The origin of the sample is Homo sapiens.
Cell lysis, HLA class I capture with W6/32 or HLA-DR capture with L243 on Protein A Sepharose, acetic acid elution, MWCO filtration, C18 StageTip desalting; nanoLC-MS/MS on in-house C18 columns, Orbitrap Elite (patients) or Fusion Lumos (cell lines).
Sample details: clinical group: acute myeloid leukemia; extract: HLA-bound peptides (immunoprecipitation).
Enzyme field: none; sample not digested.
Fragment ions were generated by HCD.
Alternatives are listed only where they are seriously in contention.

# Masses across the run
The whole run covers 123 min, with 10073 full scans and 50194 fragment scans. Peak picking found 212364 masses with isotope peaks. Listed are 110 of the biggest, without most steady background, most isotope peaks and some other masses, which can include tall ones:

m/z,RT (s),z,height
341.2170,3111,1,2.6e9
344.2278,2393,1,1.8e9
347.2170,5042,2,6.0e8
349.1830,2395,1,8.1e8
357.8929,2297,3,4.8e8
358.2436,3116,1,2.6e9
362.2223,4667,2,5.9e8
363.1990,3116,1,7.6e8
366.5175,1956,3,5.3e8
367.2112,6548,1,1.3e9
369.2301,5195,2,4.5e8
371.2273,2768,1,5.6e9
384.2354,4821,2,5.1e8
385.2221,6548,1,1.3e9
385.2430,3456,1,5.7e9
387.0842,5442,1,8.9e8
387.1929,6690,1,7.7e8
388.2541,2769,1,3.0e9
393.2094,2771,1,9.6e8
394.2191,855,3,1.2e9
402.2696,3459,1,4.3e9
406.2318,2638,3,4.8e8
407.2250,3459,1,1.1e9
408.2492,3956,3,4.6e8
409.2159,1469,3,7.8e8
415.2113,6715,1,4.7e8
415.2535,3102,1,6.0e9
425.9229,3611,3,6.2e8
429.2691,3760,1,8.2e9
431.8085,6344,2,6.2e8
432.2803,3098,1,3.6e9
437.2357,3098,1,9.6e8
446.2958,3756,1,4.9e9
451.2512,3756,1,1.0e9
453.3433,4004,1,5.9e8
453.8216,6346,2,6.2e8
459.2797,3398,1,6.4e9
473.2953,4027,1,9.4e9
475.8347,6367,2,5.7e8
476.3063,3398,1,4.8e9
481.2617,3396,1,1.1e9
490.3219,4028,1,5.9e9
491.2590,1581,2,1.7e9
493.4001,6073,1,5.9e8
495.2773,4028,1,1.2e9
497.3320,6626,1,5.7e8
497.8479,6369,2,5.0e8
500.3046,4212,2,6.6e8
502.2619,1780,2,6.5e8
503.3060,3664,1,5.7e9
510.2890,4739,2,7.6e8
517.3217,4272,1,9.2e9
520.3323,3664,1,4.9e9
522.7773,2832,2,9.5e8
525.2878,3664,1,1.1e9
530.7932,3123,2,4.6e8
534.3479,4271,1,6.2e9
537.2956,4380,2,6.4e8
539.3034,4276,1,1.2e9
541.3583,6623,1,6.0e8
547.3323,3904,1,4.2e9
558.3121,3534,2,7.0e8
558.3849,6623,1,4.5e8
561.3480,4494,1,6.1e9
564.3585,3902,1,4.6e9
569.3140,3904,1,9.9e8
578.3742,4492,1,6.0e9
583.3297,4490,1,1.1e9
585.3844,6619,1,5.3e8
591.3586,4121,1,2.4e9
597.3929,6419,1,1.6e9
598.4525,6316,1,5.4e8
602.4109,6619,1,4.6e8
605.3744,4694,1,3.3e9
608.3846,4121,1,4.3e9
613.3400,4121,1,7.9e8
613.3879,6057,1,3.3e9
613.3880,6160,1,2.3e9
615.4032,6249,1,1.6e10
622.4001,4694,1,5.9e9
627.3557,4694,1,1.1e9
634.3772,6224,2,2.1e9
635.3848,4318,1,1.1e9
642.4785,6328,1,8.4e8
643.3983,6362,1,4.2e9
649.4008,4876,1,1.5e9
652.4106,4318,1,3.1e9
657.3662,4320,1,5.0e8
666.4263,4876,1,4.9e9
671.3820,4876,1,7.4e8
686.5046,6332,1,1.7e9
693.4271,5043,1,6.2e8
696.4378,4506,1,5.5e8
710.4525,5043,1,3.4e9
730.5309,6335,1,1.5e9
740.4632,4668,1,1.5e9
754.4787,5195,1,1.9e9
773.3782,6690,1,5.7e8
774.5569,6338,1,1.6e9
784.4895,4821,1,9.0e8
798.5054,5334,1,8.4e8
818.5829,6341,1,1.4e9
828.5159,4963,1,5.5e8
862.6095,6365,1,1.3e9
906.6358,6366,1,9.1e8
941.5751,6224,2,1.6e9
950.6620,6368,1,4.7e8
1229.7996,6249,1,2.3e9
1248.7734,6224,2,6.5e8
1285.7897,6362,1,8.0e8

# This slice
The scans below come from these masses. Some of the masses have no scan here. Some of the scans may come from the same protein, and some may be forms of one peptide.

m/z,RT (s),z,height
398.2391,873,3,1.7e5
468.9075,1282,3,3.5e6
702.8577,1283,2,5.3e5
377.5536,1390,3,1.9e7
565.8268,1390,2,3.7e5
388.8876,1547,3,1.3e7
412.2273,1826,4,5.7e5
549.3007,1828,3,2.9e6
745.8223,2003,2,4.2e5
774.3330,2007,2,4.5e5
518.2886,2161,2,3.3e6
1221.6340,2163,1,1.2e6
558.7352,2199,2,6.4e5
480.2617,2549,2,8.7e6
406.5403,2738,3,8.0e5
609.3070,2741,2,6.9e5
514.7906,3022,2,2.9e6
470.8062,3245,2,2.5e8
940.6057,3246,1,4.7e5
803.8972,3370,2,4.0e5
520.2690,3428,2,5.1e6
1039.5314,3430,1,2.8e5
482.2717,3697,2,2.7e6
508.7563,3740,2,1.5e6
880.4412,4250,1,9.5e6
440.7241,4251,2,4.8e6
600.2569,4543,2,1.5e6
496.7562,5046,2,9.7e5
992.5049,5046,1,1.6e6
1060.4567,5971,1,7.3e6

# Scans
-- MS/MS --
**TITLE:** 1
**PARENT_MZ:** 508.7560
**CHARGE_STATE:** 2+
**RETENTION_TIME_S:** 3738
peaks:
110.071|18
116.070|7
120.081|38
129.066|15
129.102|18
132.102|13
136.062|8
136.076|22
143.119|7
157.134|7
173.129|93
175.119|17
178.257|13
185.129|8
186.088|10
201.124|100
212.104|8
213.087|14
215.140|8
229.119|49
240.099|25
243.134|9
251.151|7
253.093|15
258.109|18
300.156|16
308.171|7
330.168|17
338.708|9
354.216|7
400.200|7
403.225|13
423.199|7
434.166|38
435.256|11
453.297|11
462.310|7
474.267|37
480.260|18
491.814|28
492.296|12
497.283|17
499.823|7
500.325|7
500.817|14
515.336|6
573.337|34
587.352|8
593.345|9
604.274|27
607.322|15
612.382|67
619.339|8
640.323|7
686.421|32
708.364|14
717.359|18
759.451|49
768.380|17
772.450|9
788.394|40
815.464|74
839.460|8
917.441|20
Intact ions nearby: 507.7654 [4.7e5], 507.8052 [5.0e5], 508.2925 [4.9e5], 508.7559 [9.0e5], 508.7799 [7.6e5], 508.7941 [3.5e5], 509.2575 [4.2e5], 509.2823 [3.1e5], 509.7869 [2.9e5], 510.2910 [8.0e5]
Top candidate: VEALGLHDY
Reliability: 99%
From: Bromodomain-containing protein 4 (BRD4, O60885)
Peak labels:
* 434.166 = y3
* 604.274 = y5
* 717.359 = y6
* 788.394 = y7
* 917.441 = y8
* 229.119 = b2
* 300.156 = b3
* 201.124 = a2
* 308.171 = int(GLH)
* 423.199 = int(GLHD)
* 110.071 = immonium H
* 136.076 = immonium Y

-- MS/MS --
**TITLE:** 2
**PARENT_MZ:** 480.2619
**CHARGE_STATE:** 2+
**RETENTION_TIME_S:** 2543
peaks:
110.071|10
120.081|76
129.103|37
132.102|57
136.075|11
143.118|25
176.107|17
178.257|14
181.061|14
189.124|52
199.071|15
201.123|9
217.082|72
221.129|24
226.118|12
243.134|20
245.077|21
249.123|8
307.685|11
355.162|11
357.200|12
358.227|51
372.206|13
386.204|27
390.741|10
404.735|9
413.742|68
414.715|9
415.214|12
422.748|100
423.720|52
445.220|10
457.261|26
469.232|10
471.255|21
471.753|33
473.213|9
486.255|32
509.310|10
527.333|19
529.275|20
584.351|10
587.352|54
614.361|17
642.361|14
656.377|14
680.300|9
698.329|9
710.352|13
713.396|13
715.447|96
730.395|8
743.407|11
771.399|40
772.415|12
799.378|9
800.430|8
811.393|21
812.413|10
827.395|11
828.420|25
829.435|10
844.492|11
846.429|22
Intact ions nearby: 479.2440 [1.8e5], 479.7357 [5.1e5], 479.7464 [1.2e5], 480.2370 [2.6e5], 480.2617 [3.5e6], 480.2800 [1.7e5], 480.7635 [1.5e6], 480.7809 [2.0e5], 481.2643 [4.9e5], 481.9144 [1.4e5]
Top candidate: DEKRLEGL
Reliability: 99%
From: Ceramide synthase 6 (CERS6, Q6ZMG9)
Peak labels:
* 132.102 = y1
* 189.124 = y2
* 587.352 = y5
* 715.447 = y6
* 358.227 = y6^2
* 844.492 = y7
* 422.748 = y7^2
* 245.077 = b2
* 529.275 = b4
* 642.361 = b5
* 771.399 = b6
* 386.204 = b6^2
* 828.420 = b7
* 414.715 = b7^2
* 413.742 = y7-H2O^2
* 355.162 = b3-H2O
* 811.393 = b7-NH3
* 217.082 = a2
* 614.361 = a5
* 743.407 = a6
* 800.430 = a7
* 471.255 = prec-H2O^2
* 471.753 = prec-NH3^2
* 243.134 = int(LE)
* 527.333 = int(EKRL)

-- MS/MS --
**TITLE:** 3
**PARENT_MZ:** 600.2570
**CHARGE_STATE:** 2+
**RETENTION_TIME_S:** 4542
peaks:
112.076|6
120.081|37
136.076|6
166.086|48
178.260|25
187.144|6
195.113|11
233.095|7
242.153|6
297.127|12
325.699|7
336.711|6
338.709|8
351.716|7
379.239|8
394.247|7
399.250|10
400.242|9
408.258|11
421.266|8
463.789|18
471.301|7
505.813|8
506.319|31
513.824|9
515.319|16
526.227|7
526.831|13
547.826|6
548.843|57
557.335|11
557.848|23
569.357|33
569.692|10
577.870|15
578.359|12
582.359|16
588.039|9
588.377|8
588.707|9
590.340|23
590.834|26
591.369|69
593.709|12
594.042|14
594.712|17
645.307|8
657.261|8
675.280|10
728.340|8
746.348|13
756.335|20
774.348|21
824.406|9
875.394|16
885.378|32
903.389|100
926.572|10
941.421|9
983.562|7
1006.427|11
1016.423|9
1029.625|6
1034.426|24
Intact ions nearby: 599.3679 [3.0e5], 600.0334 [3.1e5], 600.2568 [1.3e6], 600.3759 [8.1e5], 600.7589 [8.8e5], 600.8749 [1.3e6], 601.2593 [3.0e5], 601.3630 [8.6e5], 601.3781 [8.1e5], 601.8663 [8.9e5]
Top candidate: EEERMVEMF
Reliability: 99%
From: Kinetochore protein Spc25 (SPC25, Q9HBM1)
Peak labels:
* 166.086 = y1
* 297.127 = y2
* 941.421 = y7
* 675.280 = b5
* 774.348 = b6
* 903.389 = b7
* 1034.426 = b8
* 526.227 = b4-H2O
* 657.261 = b5-H2O
* 756.335 = b6-H2O
* 885.378 = b7-H2O
* 1016.423 = b8-H2O
* 746.348 = a6
* 875.394 = a7
* 1006.427 = a8
* 120.081 = immonium F

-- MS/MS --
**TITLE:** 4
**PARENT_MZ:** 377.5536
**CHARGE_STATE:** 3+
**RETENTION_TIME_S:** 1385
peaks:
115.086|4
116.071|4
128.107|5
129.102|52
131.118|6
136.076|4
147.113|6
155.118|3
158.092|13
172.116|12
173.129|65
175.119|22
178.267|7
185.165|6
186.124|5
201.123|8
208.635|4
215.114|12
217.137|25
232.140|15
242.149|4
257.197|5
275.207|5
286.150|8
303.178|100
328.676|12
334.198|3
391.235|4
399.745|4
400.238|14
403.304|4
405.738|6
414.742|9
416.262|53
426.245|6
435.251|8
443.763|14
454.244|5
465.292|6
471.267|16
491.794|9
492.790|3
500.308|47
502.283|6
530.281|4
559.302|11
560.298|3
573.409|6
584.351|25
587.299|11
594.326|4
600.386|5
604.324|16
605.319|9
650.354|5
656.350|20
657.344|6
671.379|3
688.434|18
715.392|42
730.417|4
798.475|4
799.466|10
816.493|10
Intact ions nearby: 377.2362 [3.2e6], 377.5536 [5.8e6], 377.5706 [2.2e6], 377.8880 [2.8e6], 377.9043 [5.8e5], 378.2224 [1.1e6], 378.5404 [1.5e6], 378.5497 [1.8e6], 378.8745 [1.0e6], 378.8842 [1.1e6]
Top candidate: MIREGKIAGR
Reliability: 99%
From: RuvB-like 2 (RUVBL2, Q9Y230)
Peak labels:
* 175.119 = y1
* 232.140 = y2
* 303.178 = y3
* 416.262 = y4
* 208.635 = y4^2
* 730.417 = y7
* 443.763 = y8^2
* 500.308 = y9^2
* 201.123 = b3^2
* 530.281 = b4
* 587.299 = b5
* 715.392 = b6
* 414.742 = b7^2
* 158.092 = y1-NH3
* 215.114 = y2-NH3
* 286.150 = y3-NH3
* 584.351 = y6-NH3
* 435.251 = y8-NH3^2
* 491.794 = y9-NH3^2
* 405.738 = b7-H2O^2
* 217.137 = a2
* 502.283 = a4
* 559.302 = a5
* 186.124 = int(GK)
* 242.149 = int(IAG)
* 471.267 = int(REGK)

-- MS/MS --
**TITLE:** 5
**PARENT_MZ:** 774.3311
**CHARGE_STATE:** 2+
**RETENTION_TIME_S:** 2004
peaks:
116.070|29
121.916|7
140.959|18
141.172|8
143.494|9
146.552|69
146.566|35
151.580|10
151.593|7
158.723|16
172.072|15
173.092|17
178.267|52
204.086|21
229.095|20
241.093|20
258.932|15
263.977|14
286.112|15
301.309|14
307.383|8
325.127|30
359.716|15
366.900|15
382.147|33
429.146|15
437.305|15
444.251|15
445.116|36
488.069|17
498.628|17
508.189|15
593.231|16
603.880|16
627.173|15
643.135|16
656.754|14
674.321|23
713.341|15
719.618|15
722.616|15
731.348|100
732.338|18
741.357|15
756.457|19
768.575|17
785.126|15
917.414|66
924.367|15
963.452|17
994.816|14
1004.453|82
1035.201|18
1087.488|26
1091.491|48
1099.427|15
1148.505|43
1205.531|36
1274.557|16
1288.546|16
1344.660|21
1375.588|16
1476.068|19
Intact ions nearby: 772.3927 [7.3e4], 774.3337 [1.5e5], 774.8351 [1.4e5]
Top candidate: GGGGGGGGSSWGGRSNSGP
Reliability: 99%
From: Heterogeneous nuclear ribonucleoprotein A0 (HNRNPA0, Q13151)
Peak labels:
* 116.070 = y1
* 173.092 = y2
* 674.321 = y7
* 731.348 = y8
* 917.414 = y9
* 1004.453 = y10
* 1091.491 = y11
* 1148.505 = y12
* 1205.531 = y13
* 172.072 = b3
* 229.095 = b4
* 286.112 = b5
* 1288.546 = b16
* 1375.588 = b17
* 713.341 = y8-H2O
* 325.127 = b6-H2O
* 382.147 = b7-H2O

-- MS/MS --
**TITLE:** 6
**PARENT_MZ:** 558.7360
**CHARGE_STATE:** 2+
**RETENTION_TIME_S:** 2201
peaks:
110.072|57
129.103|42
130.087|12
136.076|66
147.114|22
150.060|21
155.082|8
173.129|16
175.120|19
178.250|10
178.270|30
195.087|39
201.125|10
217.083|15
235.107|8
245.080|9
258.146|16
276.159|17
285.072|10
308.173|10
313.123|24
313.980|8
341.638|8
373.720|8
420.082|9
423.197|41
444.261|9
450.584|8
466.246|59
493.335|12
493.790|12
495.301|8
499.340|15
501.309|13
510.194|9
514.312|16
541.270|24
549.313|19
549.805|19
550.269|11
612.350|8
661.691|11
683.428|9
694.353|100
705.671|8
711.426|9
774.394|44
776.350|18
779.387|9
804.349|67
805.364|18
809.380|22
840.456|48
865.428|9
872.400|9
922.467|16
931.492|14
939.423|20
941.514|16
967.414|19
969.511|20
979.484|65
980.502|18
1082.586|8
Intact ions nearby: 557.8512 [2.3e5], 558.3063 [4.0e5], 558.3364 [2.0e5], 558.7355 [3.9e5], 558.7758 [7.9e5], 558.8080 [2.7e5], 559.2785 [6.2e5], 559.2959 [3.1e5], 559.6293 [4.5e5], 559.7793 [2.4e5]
Top candidate: unidentified

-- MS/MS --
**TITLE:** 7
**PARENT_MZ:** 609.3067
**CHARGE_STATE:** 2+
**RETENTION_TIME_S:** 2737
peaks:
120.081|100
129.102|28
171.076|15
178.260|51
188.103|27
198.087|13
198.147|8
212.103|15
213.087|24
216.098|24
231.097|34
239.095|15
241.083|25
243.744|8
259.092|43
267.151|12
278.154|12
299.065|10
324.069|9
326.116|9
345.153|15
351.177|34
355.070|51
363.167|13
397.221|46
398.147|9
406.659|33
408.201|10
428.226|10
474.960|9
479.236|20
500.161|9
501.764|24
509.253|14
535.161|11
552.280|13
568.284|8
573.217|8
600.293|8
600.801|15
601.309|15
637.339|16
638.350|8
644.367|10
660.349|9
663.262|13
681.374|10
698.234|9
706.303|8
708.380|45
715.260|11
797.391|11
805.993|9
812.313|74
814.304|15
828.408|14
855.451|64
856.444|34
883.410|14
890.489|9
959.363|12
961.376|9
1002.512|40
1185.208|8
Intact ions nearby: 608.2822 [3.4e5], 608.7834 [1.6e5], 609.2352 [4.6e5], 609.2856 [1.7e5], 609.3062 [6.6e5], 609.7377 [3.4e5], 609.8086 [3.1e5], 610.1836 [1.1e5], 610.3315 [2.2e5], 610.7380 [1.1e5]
Top candidate: NTFFAKNGYR
Reliability: 99%
From: La-related protein 4 (LARP4, Q71RC2)
Peak labels:
* 509.253 = y4
* 637.339 = y5
* 708.380 = y6
* 855.451 = y7
* 428.226 = y7^2
* 1002.512 = y8
* 501.764 = y8^2
* 552.280 = y9^2
* 216.098 = b2
* 363.167 = b3
* 198.087 = b2-H2O
* 345.153 = b3-H2O
* 188.103 = a2
* 600.293 = prec-H2O^2
* 600.801 = prec-NH3^2
* 120.081 = immonium F
* 601.309 = prec-NH3^2 iso1

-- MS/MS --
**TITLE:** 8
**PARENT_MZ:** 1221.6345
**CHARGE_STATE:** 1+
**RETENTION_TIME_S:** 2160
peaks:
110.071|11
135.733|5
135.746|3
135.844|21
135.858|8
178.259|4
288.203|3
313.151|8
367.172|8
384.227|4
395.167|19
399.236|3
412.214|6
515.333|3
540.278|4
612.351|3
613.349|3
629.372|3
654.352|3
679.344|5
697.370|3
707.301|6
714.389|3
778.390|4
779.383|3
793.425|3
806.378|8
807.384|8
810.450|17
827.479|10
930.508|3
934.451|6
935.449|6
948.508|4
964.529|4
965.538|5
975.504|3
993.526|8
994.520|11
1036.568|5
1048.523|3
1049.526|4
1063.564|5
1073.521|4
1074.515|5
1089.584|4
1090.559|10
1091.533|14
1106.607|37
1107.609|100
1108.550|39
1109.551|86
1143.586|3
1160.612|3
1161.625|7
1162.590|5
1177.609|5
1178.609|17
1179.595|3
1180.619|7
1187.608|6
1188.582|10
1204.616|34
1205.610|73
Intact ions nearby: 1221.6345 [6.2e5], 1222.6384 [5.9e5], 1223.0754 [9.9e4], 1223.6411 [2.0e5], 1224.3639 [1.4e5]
Top candidate: DAAHPTNVQRL
Reliability: 99%
From: Catenin beta-1 (CTNNB1, P35222)
Peak labels:
* 288.203 = y2
* 515.333 = y4
* 629.372 = y5
* 827.479 = y7
* 964.529 = y8
* 1106.607 = y10
* 395.167 = b4
* 707.301 = b7
* 806.378 = b8
* 934.451 = b9
* 1090.559 = b10
* 612.351 = y5-NH3
* 810.450 = y7-NH3
* 1089.584 = y10-NH3
* 1073.521 = b10-NH3
* 367.172 = a4
* 778.390 = a8
* 1204.616 = prec-NH3
* 313.151 = int(PTN)
* 540.278 = int(PTNVQ)
* 110.071 = immonium H
* 935.449 = b9 iso1
* 1074.515 = b10-NH3 iso1

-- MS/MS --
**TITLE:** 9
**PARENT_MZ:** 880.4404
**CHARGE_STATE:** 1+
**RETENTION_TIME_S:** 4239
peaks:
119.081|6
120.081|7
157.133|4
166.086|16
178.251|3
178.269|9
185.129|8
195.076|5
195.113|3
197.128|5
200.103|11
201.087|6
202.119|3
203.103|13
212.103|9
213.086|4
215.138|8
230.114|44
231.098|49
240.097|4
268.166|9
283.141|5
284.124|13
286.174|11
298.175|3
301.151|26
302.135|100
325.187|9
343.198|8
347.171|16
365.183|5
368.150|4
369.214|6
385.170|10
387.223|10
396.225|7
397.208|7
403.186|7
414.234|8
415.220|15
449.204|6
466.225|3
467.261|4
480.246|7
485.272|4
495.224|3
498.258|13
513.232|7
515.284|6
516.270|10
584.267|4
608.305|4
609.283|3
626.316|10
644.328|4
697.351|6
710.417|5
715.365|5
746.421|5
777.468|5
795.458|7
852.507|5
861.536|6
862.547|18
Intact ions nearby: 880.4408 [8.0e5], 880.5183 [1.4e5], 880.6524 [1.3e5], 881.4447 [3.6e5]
Top candidate: TEALTQAF
Reliability: 99%
From: RuvB-like 2 (RUVBL2, Q9Y230)
Peak labels:
* 166.086 = y1
* 365.183 = y3
* 466.225 = y4
* 231.098 = b2
* 302.135 = b3
* 415.220 = b4
* 516.270 = b5
* 644.328 = b6
* 715.365 = b7
* 347.171 = y3-H2O
* 449.204 = y4-NH3
* 397.208 = b4-H2O
* 498.258 = b5-H2O
* 626.316 = b6-H2O
* 697.351 = b7-H2O
* 203.103 = a2
* 387.223 = a4
* 157.133 = int(AL-CO)
* 185.129 = int(AL)
* 197.128 = int(LT-H2O)
* 200.103 = int(QA)
* 201.087 = int(EA)
* 202.119 = int(TQ-CO)
* 212.103 = int(TQ-H2O)
* 215.138 = int(LT)
* 230.114 = int(TQ)
* 268.166 = int(ALT-H2O)
* 283.141 = int(TQA-H2O)
* 286.174 = int(ALT)
* 301.151 = int(TQA)
* 325.187 = int(LTQ-H2O)
* 343.198 = int(LTQ)
* 414.234 = int(ALTQ)
* 120.081 = immonium F

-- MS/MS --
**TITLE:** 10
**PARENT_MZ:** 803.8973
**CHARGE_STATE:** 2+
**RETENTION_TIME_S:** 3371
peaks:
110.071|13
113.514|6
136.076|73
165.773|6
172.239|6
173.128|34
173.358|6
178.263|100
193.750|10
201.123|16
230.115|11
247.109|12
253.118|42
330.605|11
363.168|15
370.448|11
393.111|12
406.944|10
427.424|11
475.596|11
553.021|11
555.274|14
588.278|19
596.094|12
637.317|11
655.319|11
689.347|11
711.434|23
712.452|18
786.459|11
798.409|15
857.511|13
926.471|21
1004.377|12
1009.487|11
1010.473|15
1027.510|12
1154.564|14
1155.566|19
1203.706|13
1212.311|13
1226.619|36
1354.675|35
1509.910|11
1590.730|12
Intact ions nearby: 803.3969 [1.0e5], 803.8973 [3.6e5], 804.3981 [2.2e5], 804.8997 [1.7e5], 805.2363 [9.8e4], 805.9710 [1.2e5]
Top candidate: SIYSHPIQTQAQYA
Reliability: 99%
From: La-related protein 4 (LARP4, Q71RC2)
Peak labels:
* 253.118 = y2
* 201.123 = b2
* 588.278 = b5
* 798.409 = b7
* 926.471 = b8
* 1027.510 = b9
* 1155.566 = b10
* 1226.619 = b11
* 1354.675 = b12
* 363.168 = y3-H2O
* 173.128 = a2
* 230.115 = int(QT)
* 110.071 = immonium H
* 136.076 = immonium Y

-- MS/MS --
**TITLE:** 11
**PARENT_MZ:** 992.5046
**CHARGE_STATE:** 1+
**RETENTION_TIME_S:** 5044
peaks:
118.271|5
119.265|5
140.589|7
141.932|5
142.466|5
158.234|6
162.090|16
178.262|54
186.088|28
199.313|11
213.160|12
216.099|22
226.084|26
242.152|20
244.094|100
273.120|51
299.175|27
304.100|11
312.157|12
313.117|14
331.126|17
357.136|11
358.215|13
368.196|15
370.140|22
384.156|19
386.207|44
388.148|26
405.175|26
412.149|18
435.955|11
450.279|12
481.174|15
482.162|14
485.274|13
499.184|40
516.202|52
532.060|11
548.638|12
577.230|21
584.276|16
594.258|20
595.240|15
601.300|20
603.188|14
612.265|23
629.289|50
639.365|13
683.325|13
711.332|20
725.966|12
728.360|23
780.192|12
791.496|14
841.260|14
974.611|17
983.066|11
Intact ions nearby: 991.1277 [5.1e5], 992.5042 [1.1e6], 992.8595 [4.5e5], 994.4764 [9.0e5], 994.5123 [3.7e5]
Top candidate: NESGQLVVF
Reliability: 99%
From: Translocating chain-associated membrane protein 2 (TRAM2, Q15035)
Peak labels:
* 244.094 = b2
* 331.126 = b3
* 388.148 = b4
* 516.202 = b5
* 629.289 = b6
* 728.360 = b7
* 370.140 = b4-H2O
* 499.184 = b5-NH3
* 612.265 = b6-NH3
* 711.332 = b7-NH3
* 216.099 = a2
* 601.300 = a6
* 273.120 = int(SGQ)
* 299.175 = int(GQL)
* 386.207 = int(SGQL)

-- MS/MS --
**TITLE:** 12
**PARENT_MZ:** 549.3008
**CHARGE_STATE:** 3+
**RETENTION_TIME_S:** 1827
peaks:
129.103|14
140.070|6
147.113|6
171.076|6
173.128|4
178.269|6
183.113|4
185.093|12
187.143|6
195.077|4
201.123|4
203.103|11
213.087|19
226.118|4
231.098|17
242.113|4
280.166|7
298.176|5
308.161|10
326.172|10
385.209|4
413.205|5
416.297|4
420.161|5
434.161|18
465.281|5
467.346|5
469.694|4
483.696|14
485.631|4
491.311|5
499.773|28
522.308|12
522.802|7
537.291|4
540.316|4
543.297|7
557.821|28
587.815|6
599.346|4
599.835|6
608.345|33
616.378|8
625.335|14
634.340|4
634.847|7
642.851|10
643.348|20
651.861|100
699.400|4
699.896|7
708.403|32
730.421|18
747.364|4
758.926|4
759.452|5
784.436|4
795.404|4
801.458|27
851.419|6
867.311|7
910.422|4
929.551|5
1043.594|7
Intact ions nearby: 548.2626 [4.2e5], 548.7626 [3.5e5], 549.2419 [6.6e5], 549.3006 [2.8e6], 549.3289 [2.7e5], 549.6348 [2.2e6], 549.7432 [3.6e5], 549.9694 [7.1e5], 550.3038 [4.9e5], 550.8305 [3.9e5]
Top candidate: ETISTANKANAERLK
Reliability: 99%
From: Kinetochore protein Spc25 (SPC25, Q9HBM1)
Peak labels:
* 147.113 = y1
* 416.297 = y3
* 616.378 = y5
* 730.421 = y6
* 801.458 = y7
* 929.551 = y8
* 465.281 = y8^2
* 1043.594 = y9
* 557.821 = y10^2
* 608.345 = y11^2
* 651.861 = y12^2
* 708.403 = y13^2
* 758.926 = y14^2
* 231.098 = b2
* 129.103 = y1-H2O
* 599.346 = y5-NH3
* 784.436 = y7-NH3
* 599.835 = y11-NH3^2
* 642.851 = y12-H2O^2
* 643.348 = y12-NH3^2
* 699.400 = y13-H2O^2
* 699.896 = y13-NH3^2
* 213.087 = b2-H2O
* 326.172 = b3-H2O
* 413.205 = b4-H2O
* 203.103 = a2
* 543.297 = prec-H2O^3
* 173.128 = int(IS-CO)
* 183.113 = int(IS-H2O)
* 201.123 = int(IS)

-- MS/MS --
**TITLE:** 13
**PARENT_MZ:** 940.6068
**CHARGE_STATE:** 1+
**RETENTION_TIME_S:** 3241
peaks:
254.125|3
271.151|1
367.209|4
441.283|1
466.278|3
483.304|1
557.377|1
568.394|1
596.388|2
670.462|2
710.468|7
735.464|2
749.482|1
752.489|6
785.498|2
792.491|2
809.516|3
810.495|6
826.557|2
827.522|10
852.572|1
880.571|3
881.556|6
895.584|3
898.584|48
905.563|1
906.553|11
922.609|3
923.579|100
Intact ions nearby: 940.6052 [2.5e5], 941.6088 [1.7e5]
Top candidate: NRIVIRGL
Reliability: 99%
From: Catenin beta-1 (CTNNB1, P35222)
Peak labels:
* 557.377 = y5
* 670.462 = y6
* 826.557 = y7
* 271.151 = b2
* 483.304 = b4
* 596.388 = b5
* 752.489 = b6
* 809.516 = b7
* 441.283 = y4-NH3
* 466.278 = b4-NH3
* 735.464 = b6-NH3
* 792.491 = b7-NH3
* 568.394 = a5
* 923.579 = prec-NH3

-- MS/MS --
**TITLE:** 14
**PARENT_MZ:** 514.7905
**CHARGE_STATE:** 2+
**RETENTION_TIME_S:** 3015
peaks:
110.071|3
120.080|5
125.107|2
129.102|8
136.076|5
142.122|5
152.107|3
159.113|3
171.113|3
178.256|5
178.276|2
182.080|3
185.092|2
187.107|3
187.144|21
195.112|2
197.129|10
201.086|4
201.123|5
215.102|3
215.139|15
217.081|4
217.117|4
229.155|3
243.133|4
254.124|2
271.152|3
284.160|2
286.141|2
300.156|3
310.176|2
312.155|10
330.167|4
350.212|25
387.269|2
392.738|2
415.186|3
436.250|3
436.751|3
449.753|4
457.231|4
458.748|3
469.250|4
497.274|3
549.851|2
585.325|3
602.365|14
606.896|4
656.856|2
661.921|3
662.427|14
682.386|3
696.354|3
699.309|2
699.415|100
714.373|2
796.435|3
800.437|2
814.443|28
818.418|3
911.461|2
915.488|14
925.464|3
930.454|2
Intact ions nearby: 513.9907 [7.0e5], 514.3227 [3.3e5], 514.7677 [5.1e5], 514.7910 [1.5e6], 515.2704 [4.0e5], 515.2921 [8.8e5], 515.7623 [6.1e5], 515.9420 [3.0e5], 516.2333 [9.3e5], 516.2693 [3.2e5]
Top candidate: LTDPSQRLV
Reliability: 99%
From: Catenin beta-1 (CTNNB1, P35222)
Peak labels:
* 387.269 = y3
* 602.365 = y5
* 699.415 = y6
* 350.212 = y6^2
* 814.443 = y7
* 915.488 = y8
* 215.139 = b2
* 330.167 = b3
* 682.386 = y6-NH3
* 796.435 = y7-H2O
* 197.129 = b2-H2O
* 312.155 = b3-H2O
* 187.144 = a2
* 185.092 = int(PS)
* 217.081 = int(TD)
* 469.250 = int(PSQR)

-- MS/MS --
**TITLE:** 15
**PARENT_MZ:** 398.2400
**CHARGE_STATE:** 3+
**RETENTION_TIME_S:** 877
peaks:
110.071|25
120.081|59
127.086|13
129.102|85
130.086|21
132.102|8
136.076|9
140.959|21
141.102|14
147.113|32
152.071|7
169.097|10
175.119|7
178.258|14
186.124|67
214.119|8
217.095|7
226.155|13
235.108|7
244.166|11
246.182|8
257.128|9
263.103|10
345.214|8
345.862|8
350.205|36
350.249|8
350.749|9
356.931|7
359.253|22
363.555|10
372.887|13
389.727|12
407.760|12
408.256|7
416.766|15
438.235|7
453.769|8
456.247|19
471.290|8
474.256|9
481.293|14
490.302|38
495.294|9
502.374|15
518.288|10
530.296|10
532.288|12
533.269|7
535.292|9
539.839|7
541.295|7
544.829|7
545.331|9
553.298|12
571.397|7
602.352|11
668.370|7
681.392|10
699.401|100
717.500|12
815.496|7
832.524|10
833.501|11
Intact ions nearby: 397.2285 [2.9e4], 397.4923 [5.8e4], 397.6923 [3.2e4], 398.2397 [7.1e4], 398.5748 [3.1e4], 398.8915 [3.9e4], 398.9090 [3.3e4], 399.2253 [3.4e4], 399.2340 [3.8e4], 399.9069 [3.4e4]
Top candidate: NVFDSKKKVK
Reliability: 99%
From: Signal recognition particle subunit SRP72 (SRP72, O76094)
Peak labels:
* 147.113 = y1
* 246.182 = y2
* 502.374 = y4
* 717.500 = y6
* 359.253 = y6^2
* 832.524 = y7
* 416.766 = y7^2
* 490.302 = y8^2
* 539.839 = y9^2
* 214.119 = b2
* 129.102 = y1-H2O
* 130.086 = y1-NH3
* 350.249 = y6-H2O^2
* 815.496 = y7-NH3
* 407.760 = y7-H2O^2
* 408.256 = y7-NH3^2
* 481.293 = y8-H2O^2
* 186.124 = a2
* 120.081 = immonium F

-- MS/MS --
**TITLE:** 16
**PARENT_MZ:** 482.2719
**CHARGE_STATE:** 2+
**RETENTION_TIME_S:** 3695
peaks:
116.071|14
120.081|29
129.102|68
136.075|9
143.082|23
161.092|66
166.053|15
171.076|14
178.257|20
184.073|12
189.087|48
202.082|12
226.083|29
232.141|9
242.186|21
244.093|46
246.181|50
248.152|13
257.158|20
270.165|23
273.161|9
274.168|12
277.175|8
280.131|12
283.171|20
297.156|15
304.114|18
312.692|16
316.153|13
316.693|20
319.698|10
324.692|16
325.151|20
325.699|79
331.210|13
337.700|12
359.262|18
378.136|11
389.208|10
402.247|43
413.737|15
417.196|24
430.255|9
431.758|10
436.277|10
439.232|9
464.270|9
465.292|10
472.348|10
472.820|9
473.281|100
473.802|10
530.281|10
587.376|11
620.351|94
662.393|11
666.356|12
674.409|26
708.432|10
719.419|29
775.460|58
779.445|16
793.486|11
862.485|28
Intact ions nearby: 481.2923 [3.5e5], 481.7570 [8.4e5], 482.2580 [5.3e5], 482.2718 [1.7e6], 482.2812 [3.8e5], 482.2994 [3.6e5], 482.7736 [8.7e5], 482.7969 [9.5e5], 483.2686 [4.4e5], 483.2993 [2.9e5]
Top candidate: TSTSDILKV
Reliability: 99%
From: Serine/arginine repetitive matrix protein 1 (SRRM1, Q8IYB3)
Peak labels:
* 246.181 = y2
* 359.262 = y3
* 472.348 = y4
* 587.376 = y5
* 674.409 = y6
* 775.460 = y7
* 862.485 = y8
* 189.087 = b2
* 171.076 = b2-H2O
* 161.092 = a2
* 304.114 = int(TSD)
* 316.153 = int(SDI)
* 417.196 = int(TSDI)

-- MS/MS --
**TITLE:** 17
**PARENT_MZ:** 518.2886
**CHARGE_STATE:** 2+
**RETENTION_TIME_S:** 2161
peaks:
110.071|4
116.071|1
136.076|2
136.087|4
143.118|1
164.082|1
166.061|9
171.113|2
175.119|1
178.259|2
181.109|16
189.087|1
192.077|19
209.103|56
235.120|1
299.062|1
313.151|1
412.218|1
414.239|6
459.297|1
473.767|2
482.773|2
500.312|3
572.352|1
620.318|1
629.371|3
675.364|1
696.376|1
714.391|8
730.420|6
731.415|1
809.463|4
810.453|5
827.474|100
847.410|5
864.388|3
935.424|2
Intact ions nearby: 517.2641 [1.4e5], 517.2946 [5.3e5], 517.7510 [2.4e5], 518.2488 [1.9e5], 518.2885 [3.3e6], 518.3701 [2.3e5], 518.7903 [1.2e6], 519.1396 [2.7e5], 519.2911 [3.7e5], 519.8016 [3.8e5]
Against scan 8, the neutral mass is about 186.06 Da lighter. Recurring here: that scan's y5 and y7. Shifted by that mass: that scan's b4 to 209.103 (b2 here), b8 to 620.318 (b6 here).
Top candidate: AHPTNVQRL
Reliability: 99%
From: Catenin beta-1 (CTNNB1, P35222)
Peak labels:
* 629.371 = y5
* 730.420 = y6
* 827.474 = y7
* 414.239 = y7^2
* 482.773 = y8^2
* 209.103 = b2
* 620.318 = b6
* 809.463 = y7-H2O
* 810.453 = y7-NH3
* 473.767 = y8-H2O^2
* 181.109 = a2
* 235.120 = int(HP)
* 313.151 = int(PTN)
* 412.218 = int(PTNV)
* 696.376 = int(PTNVQR)
* 110.071 = immonium H

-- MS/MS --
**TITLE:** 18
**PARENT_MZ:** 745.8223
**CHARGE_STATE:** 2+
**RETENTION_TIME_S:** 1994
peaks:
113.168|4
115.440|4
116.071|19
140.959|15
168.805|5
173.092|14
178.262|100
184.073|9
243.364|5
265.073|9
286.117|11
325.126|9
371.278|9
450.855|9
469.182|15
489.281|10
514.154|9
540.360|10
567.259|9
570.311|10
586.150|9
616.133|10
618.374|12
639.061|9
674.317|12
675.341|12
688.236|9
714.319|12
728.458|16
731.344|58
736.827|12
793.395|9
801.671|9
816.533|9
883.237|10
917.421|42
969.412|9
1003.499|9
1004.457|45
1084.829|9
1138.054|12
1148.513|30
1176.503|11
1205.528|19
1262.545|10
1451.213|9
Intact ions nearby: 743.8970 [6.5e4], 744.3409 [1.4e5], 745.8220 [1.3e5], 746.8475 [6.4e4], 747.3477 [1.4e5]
Compared with scan 5, this peptide measures about 57.02 Da lighter. The peaks in common include that scan's y1, y2, y7, y8, y9, y10, y12 and y13.
Top candidate: GGGGGGGSSWGGRSNSGP
Reliability: 99%
From: Heterogeneous nuclear ribonucleoprotein A0 (HNRNPA0, Q13151)
Peak labels:
* 116.071 = y1
* 173.092 = y2
* 674.317 = y7
* 731.344 = y8
* 917.421 = y9
* 1004.457 = y10
* 1148.513 = y12
* 1205.528 = y13
* 1262.545 = y14
* 286.117 = b5
* 714.319 = y8-NH3
* 325.126 = b6-H2O
* 469.182 = b8-H2O
* 736.827 = prec-H2O^2

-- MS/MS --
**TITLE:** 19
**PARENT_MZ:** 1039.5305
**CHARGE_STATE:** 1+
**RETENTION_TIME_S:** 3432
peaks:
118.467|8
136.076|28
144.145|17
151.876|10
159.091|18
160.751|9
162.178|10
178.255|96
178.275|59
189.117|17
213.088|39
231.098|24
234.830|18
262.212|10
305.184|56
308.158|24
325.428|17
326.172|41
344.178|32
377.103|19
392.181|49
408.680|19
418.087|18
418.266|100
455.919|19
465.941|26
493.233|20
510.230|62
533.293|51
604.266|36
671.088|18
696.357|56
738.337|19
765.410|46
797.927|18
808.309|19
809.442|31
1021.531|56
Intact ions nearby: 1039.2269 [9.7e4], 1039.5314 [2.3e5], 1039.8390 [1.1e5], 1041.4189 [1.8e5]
Top candidate: ETIYDLGTK
Reliability: 99%
From: RuvB-like 2 (RUVBL2, Q9Y230)
Peak labels:
* 305.184 = y3
* 418.266 = y4
* 533.293 = y5
* 696.357 = y6
* 809.442 = y7
* 231.098 = b2
* 344.178 = b3
* 604.266 = b5-H2O
* 1021.531 = prec-H2O
* 392.181 = int(IYD)
* 493.233 = int(TIYD)
* 136.076 = immonium Y

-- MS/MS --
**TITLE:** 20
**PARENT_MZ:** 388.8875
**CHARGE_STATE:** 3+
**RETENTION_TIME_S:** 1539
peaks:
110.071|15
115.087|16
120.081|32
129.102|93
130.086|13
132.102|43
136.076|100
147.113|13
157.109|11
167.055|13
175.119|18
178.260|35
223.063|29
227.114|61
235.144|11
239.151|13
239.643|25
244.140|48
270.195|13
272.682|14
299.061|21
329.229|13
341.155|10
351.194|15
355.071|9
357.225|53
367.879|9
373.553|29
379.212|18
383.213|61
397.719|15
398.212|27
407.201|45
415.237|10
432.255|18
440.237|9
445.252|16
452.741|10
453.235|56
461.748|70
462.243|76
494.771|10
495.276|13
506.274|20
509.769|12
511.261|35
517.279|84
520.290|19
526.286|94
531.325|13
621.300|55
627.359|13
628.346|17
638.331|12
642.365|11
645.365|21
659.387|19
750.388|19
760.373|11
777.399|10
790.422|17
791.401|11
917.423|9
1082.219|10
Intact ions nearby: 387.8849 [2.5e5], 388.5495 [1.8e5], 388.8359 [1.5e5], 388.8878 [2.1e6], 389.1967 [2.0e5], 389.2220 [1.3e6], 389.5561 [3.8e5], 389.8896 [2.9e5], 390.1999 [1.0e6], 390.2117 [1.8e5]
Top candidate: SRYVDRQKL
Reliability: 98%
From: Protein PAT1 homolog 1 (PATL1, Q86TB9)
Peak labels:
* 132.102 = y1
* 272.682 = y4^2
* 659.387 = y5
* 244.140 = b2
* 407.201 = b3
* 506.274 = b4
* 621.300 = b5
* 777.399 = b6
* 453.235 = b7^2
* 517.279 = b8^2
* 642.365 = y5-NH3
* 452.741 = y7-NH3^2
* 227.114 = b2-NH3
* 760.373 = b6-NH3
* 379.212 = a3
* 383.213 = prec-NH3^3
* 136.076 = immonium Y

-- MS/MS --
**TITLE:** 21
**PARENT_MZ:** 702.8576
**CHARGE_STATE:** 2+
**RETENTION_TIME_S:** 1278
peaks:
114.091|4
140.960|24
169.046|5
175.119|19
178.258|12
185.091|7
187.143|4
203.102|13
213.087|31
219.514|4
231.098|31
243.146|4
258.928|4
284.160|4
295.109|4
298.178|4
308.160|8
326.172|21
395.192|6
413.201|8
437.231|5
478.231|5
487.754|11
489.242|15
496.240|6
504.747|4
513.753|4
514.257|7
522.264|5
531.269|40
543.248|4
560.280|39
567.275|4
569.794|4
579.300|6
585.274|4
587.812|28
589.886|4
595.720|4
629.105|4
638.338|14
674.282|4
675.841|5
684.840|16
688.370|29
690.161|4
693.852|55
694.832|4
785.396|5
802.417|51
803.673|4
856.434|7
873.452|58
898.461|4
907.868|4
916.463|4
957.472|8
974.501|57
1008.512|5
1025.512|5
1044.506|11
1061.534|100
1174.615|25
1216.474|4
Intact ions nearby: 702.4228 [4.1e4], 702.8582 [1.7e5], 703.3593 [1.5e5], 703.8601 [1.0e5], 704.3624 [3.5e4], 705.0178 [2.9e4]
Against scan 12, this peptide measures about 241.18 Da lighter. Recurring here: scan 12's b2. Shifted by that mass: that scan's y3 to 175.119 (y1 here), y6 to 489.242 (y4 here), y7 to 560.280 (y5 here), y8 to 688.370 (y6 here), y9 to 802.417 (y7 here).
Top candidate: ETISTANKANAER
Reliability: 99%
From: Kinetochore protein Spc25 (SPC25, Q9HBM1)
Peak labels:
* 175.119 = y1
* 489.242 = y4
* 560.280 = y5
* 688.370 = y6
* 802.417 = y7
* 873.452 = y8
* 437.231 = y8^2
* 974.501 = y9
* 487.754 = y9^2
* 1061.534 = y10
* 531.269 = y10^2
* 1174.615 = y11
* 587.812 = y11^2
* 638.338 = y12^2
* 231.098 = b2
* 916.463 = b9
* 543.248 = y5-NH3
* 785.396 = y7-NH3
* 856.434 = y8-NH3
* 957.472 = y9-NH3
* 1044.506 = y10-NH3
* 522.264 = y10-H2O^2
* 579.300 = y11-NH3^2
* 213.087 = b2-H2O
* 326.172 = b3-H2O
* 413.201 = b4-H2O
* 514.257 = b5-H2O
* 898.461 = b9-H2O
* 203.102 = a2
* 693.852 = prec-H2O^2
* 243.146 = int(NK)

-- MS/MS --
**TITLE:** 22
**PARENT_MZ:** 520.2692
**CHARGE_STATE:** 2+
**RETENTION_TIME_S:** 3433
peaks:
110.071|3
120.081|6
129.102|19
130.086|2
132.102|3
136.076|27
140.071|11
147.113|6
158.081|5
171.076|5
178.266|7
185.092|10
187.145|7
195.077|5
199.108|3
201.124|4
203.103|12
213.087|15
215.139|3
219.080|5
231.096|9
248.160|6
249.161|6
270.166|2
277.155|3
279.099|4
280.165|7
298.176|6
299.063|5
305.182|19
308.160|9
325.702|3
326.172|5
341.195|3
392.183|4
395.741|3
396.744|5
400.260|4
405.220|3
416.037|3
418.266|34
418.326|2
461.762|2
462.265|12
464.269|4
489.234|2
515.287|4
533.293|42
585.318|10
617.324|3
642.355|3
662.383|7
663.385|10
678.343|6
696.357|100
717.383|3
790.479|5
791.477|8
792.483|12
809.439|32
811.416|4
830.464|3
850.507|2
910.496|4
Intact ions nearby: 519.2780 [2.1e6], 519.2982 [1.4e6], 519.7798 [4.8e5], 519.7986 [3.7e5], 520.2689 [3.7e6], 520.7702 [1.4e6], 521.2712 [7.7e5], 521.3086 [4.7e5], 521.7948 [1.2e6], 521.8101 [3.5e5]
Same neutral mass as scan 19, in a different charge state and at about the same time. Shared peaks include that scan's b2, y3, y4, y5, y6 and y7.
Top candidate: ETIYDLGTK
Reliability: 99%
From: RuvB-like 2 (RUVBL2, Q9Y230)
Peak labels:
* 147.113 = y1
* 248.160 = y2
* 305.182 = y3
* 418.266 = y4
* 533.293 = y5
* 696.357 = y6
* 809.439 = y7
* 405.220 = y7^2
* 910.496 = y8
* 231.096 = b2
* 129.102 = y1-H2O
* 130.086 = y1-NH3
* 400.260 = y4-H2O
* 201.124 = y4-NH3^2
* 515.287 = y5-H2O
* 678.343 = y6-H2O
* 213.087 = b2-H2O
* 326.172 = b3-H2O
* 489.234 = b4-H2O
* 203.103 = a2
* 187.145 = int(TI-CO)
* 215.139 = int(TI)
* 249.161 = int(IY-CO)
* 277.155 = int(IY)
* 279.099 = int(YD)
* 392.183 = int(IYD)
* 136.076 = immonium Y

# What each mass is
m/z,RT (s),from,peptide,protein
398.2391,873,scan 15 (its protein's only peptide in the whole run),NVFDSKKKVK,SRP72 (rests on one peptide)
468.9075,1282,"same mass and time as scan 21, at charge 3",ETISTANKANAER,SPC25
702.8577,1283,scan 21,ETISTANKANAER,SPC25
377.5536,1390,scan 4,MIREGKIAGR,RUVBL2
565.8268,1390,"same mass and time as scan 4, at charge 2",MIREGKIAGR,RUVBL2
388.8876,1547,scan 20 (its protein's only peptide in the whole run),SRYVDRQKL,PATL1 (rests on one peptide)
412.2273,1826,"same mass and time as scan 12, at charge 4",ETISTANKANAERLK,SPC25
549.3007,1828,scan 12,ETISTANKANAERLK,SPC25
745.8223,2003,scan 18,GGGGGGGSSWGGRSNSGP,HNRNPA0
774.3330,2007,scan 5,GGGGGGGGSSWGGRSNSGP,HNRNPA0
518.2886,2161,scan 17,AHPTNVQRL,CTNNB1
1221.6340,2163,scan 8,DAAHPTNVQRL,CTNNB1
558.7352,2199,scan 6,unlabelled,-
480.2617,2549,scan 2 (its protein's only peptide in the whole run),DEKRLEGL,CERS6 (rests on one peptide)
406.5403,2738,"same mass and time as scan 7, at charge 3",NTFFAKNGYR,LARP4
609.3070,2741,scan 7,NTFFAKNGYR,LARP4
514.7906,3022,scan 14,LTDPSQRLV,CTNNB1
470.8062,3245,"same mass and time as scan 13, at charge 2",NRIVIRGL,CTNNB1
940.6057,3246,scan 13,NRIVIRGL,CTNNB1
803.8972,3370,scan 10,SIYSHPIQTQAQYA,LARP4
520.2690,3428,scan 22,ETIYDLGTK,RUVBL2
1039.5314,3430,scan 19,ETIYDLGTK,RUVBL2
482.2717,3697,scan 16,TSTSDILKV,SRRM1
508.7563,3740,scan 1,VEALGLHDY,BRD4
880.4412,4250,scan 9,TEALTQAF,RUVBL2
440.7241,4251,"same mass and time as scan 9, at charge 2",TEALTQAF,RUVBL2
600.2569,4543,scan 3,EEERMVEMF,SPC25
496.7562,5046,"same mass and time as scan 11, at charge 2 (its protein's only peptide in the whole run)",NESGQLVVF,TRAM2 (rests on one peptide)
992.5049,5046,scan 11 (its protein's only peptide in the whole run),NESGQLVVF,TRAM2 (rests on one peptide)
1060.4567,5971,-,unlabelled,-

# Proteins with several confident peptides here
- Scans 3, 12 and 21: 3 peptides of Kinetochore protein Spc25 (SPC25, Q9HBM1). These scans cover residues 53-61 and 115-129 of its 224 residues.
- Scans 4, 9, 19 and 22: 3 peptides of RuvB-like 2 (RUVBL2, Q9Y230). These scans cover residues 62-71, 116-123 and 169-177 of its 463 residues.
- Scans 5 and 18: 2 peptides of Heterogeneous nuclear ribonucleoprotein A0 (HNRNPA0, Q13151). These scans cover residues 271-289 of its 305 residues.
- Scans 7 and 10: 2 peptides of La-related protein 4 (LARP4, Q71RC2). These scans cover residues 275-284 and 289-302 of its 724 residues.
- Scans 8, 13, 14 and 17: 4 peptides of Catenin beta-1 (CTNNB1, P35222). These scans cover residues 115-125, 370-378 and 586-593 of its 781 residues.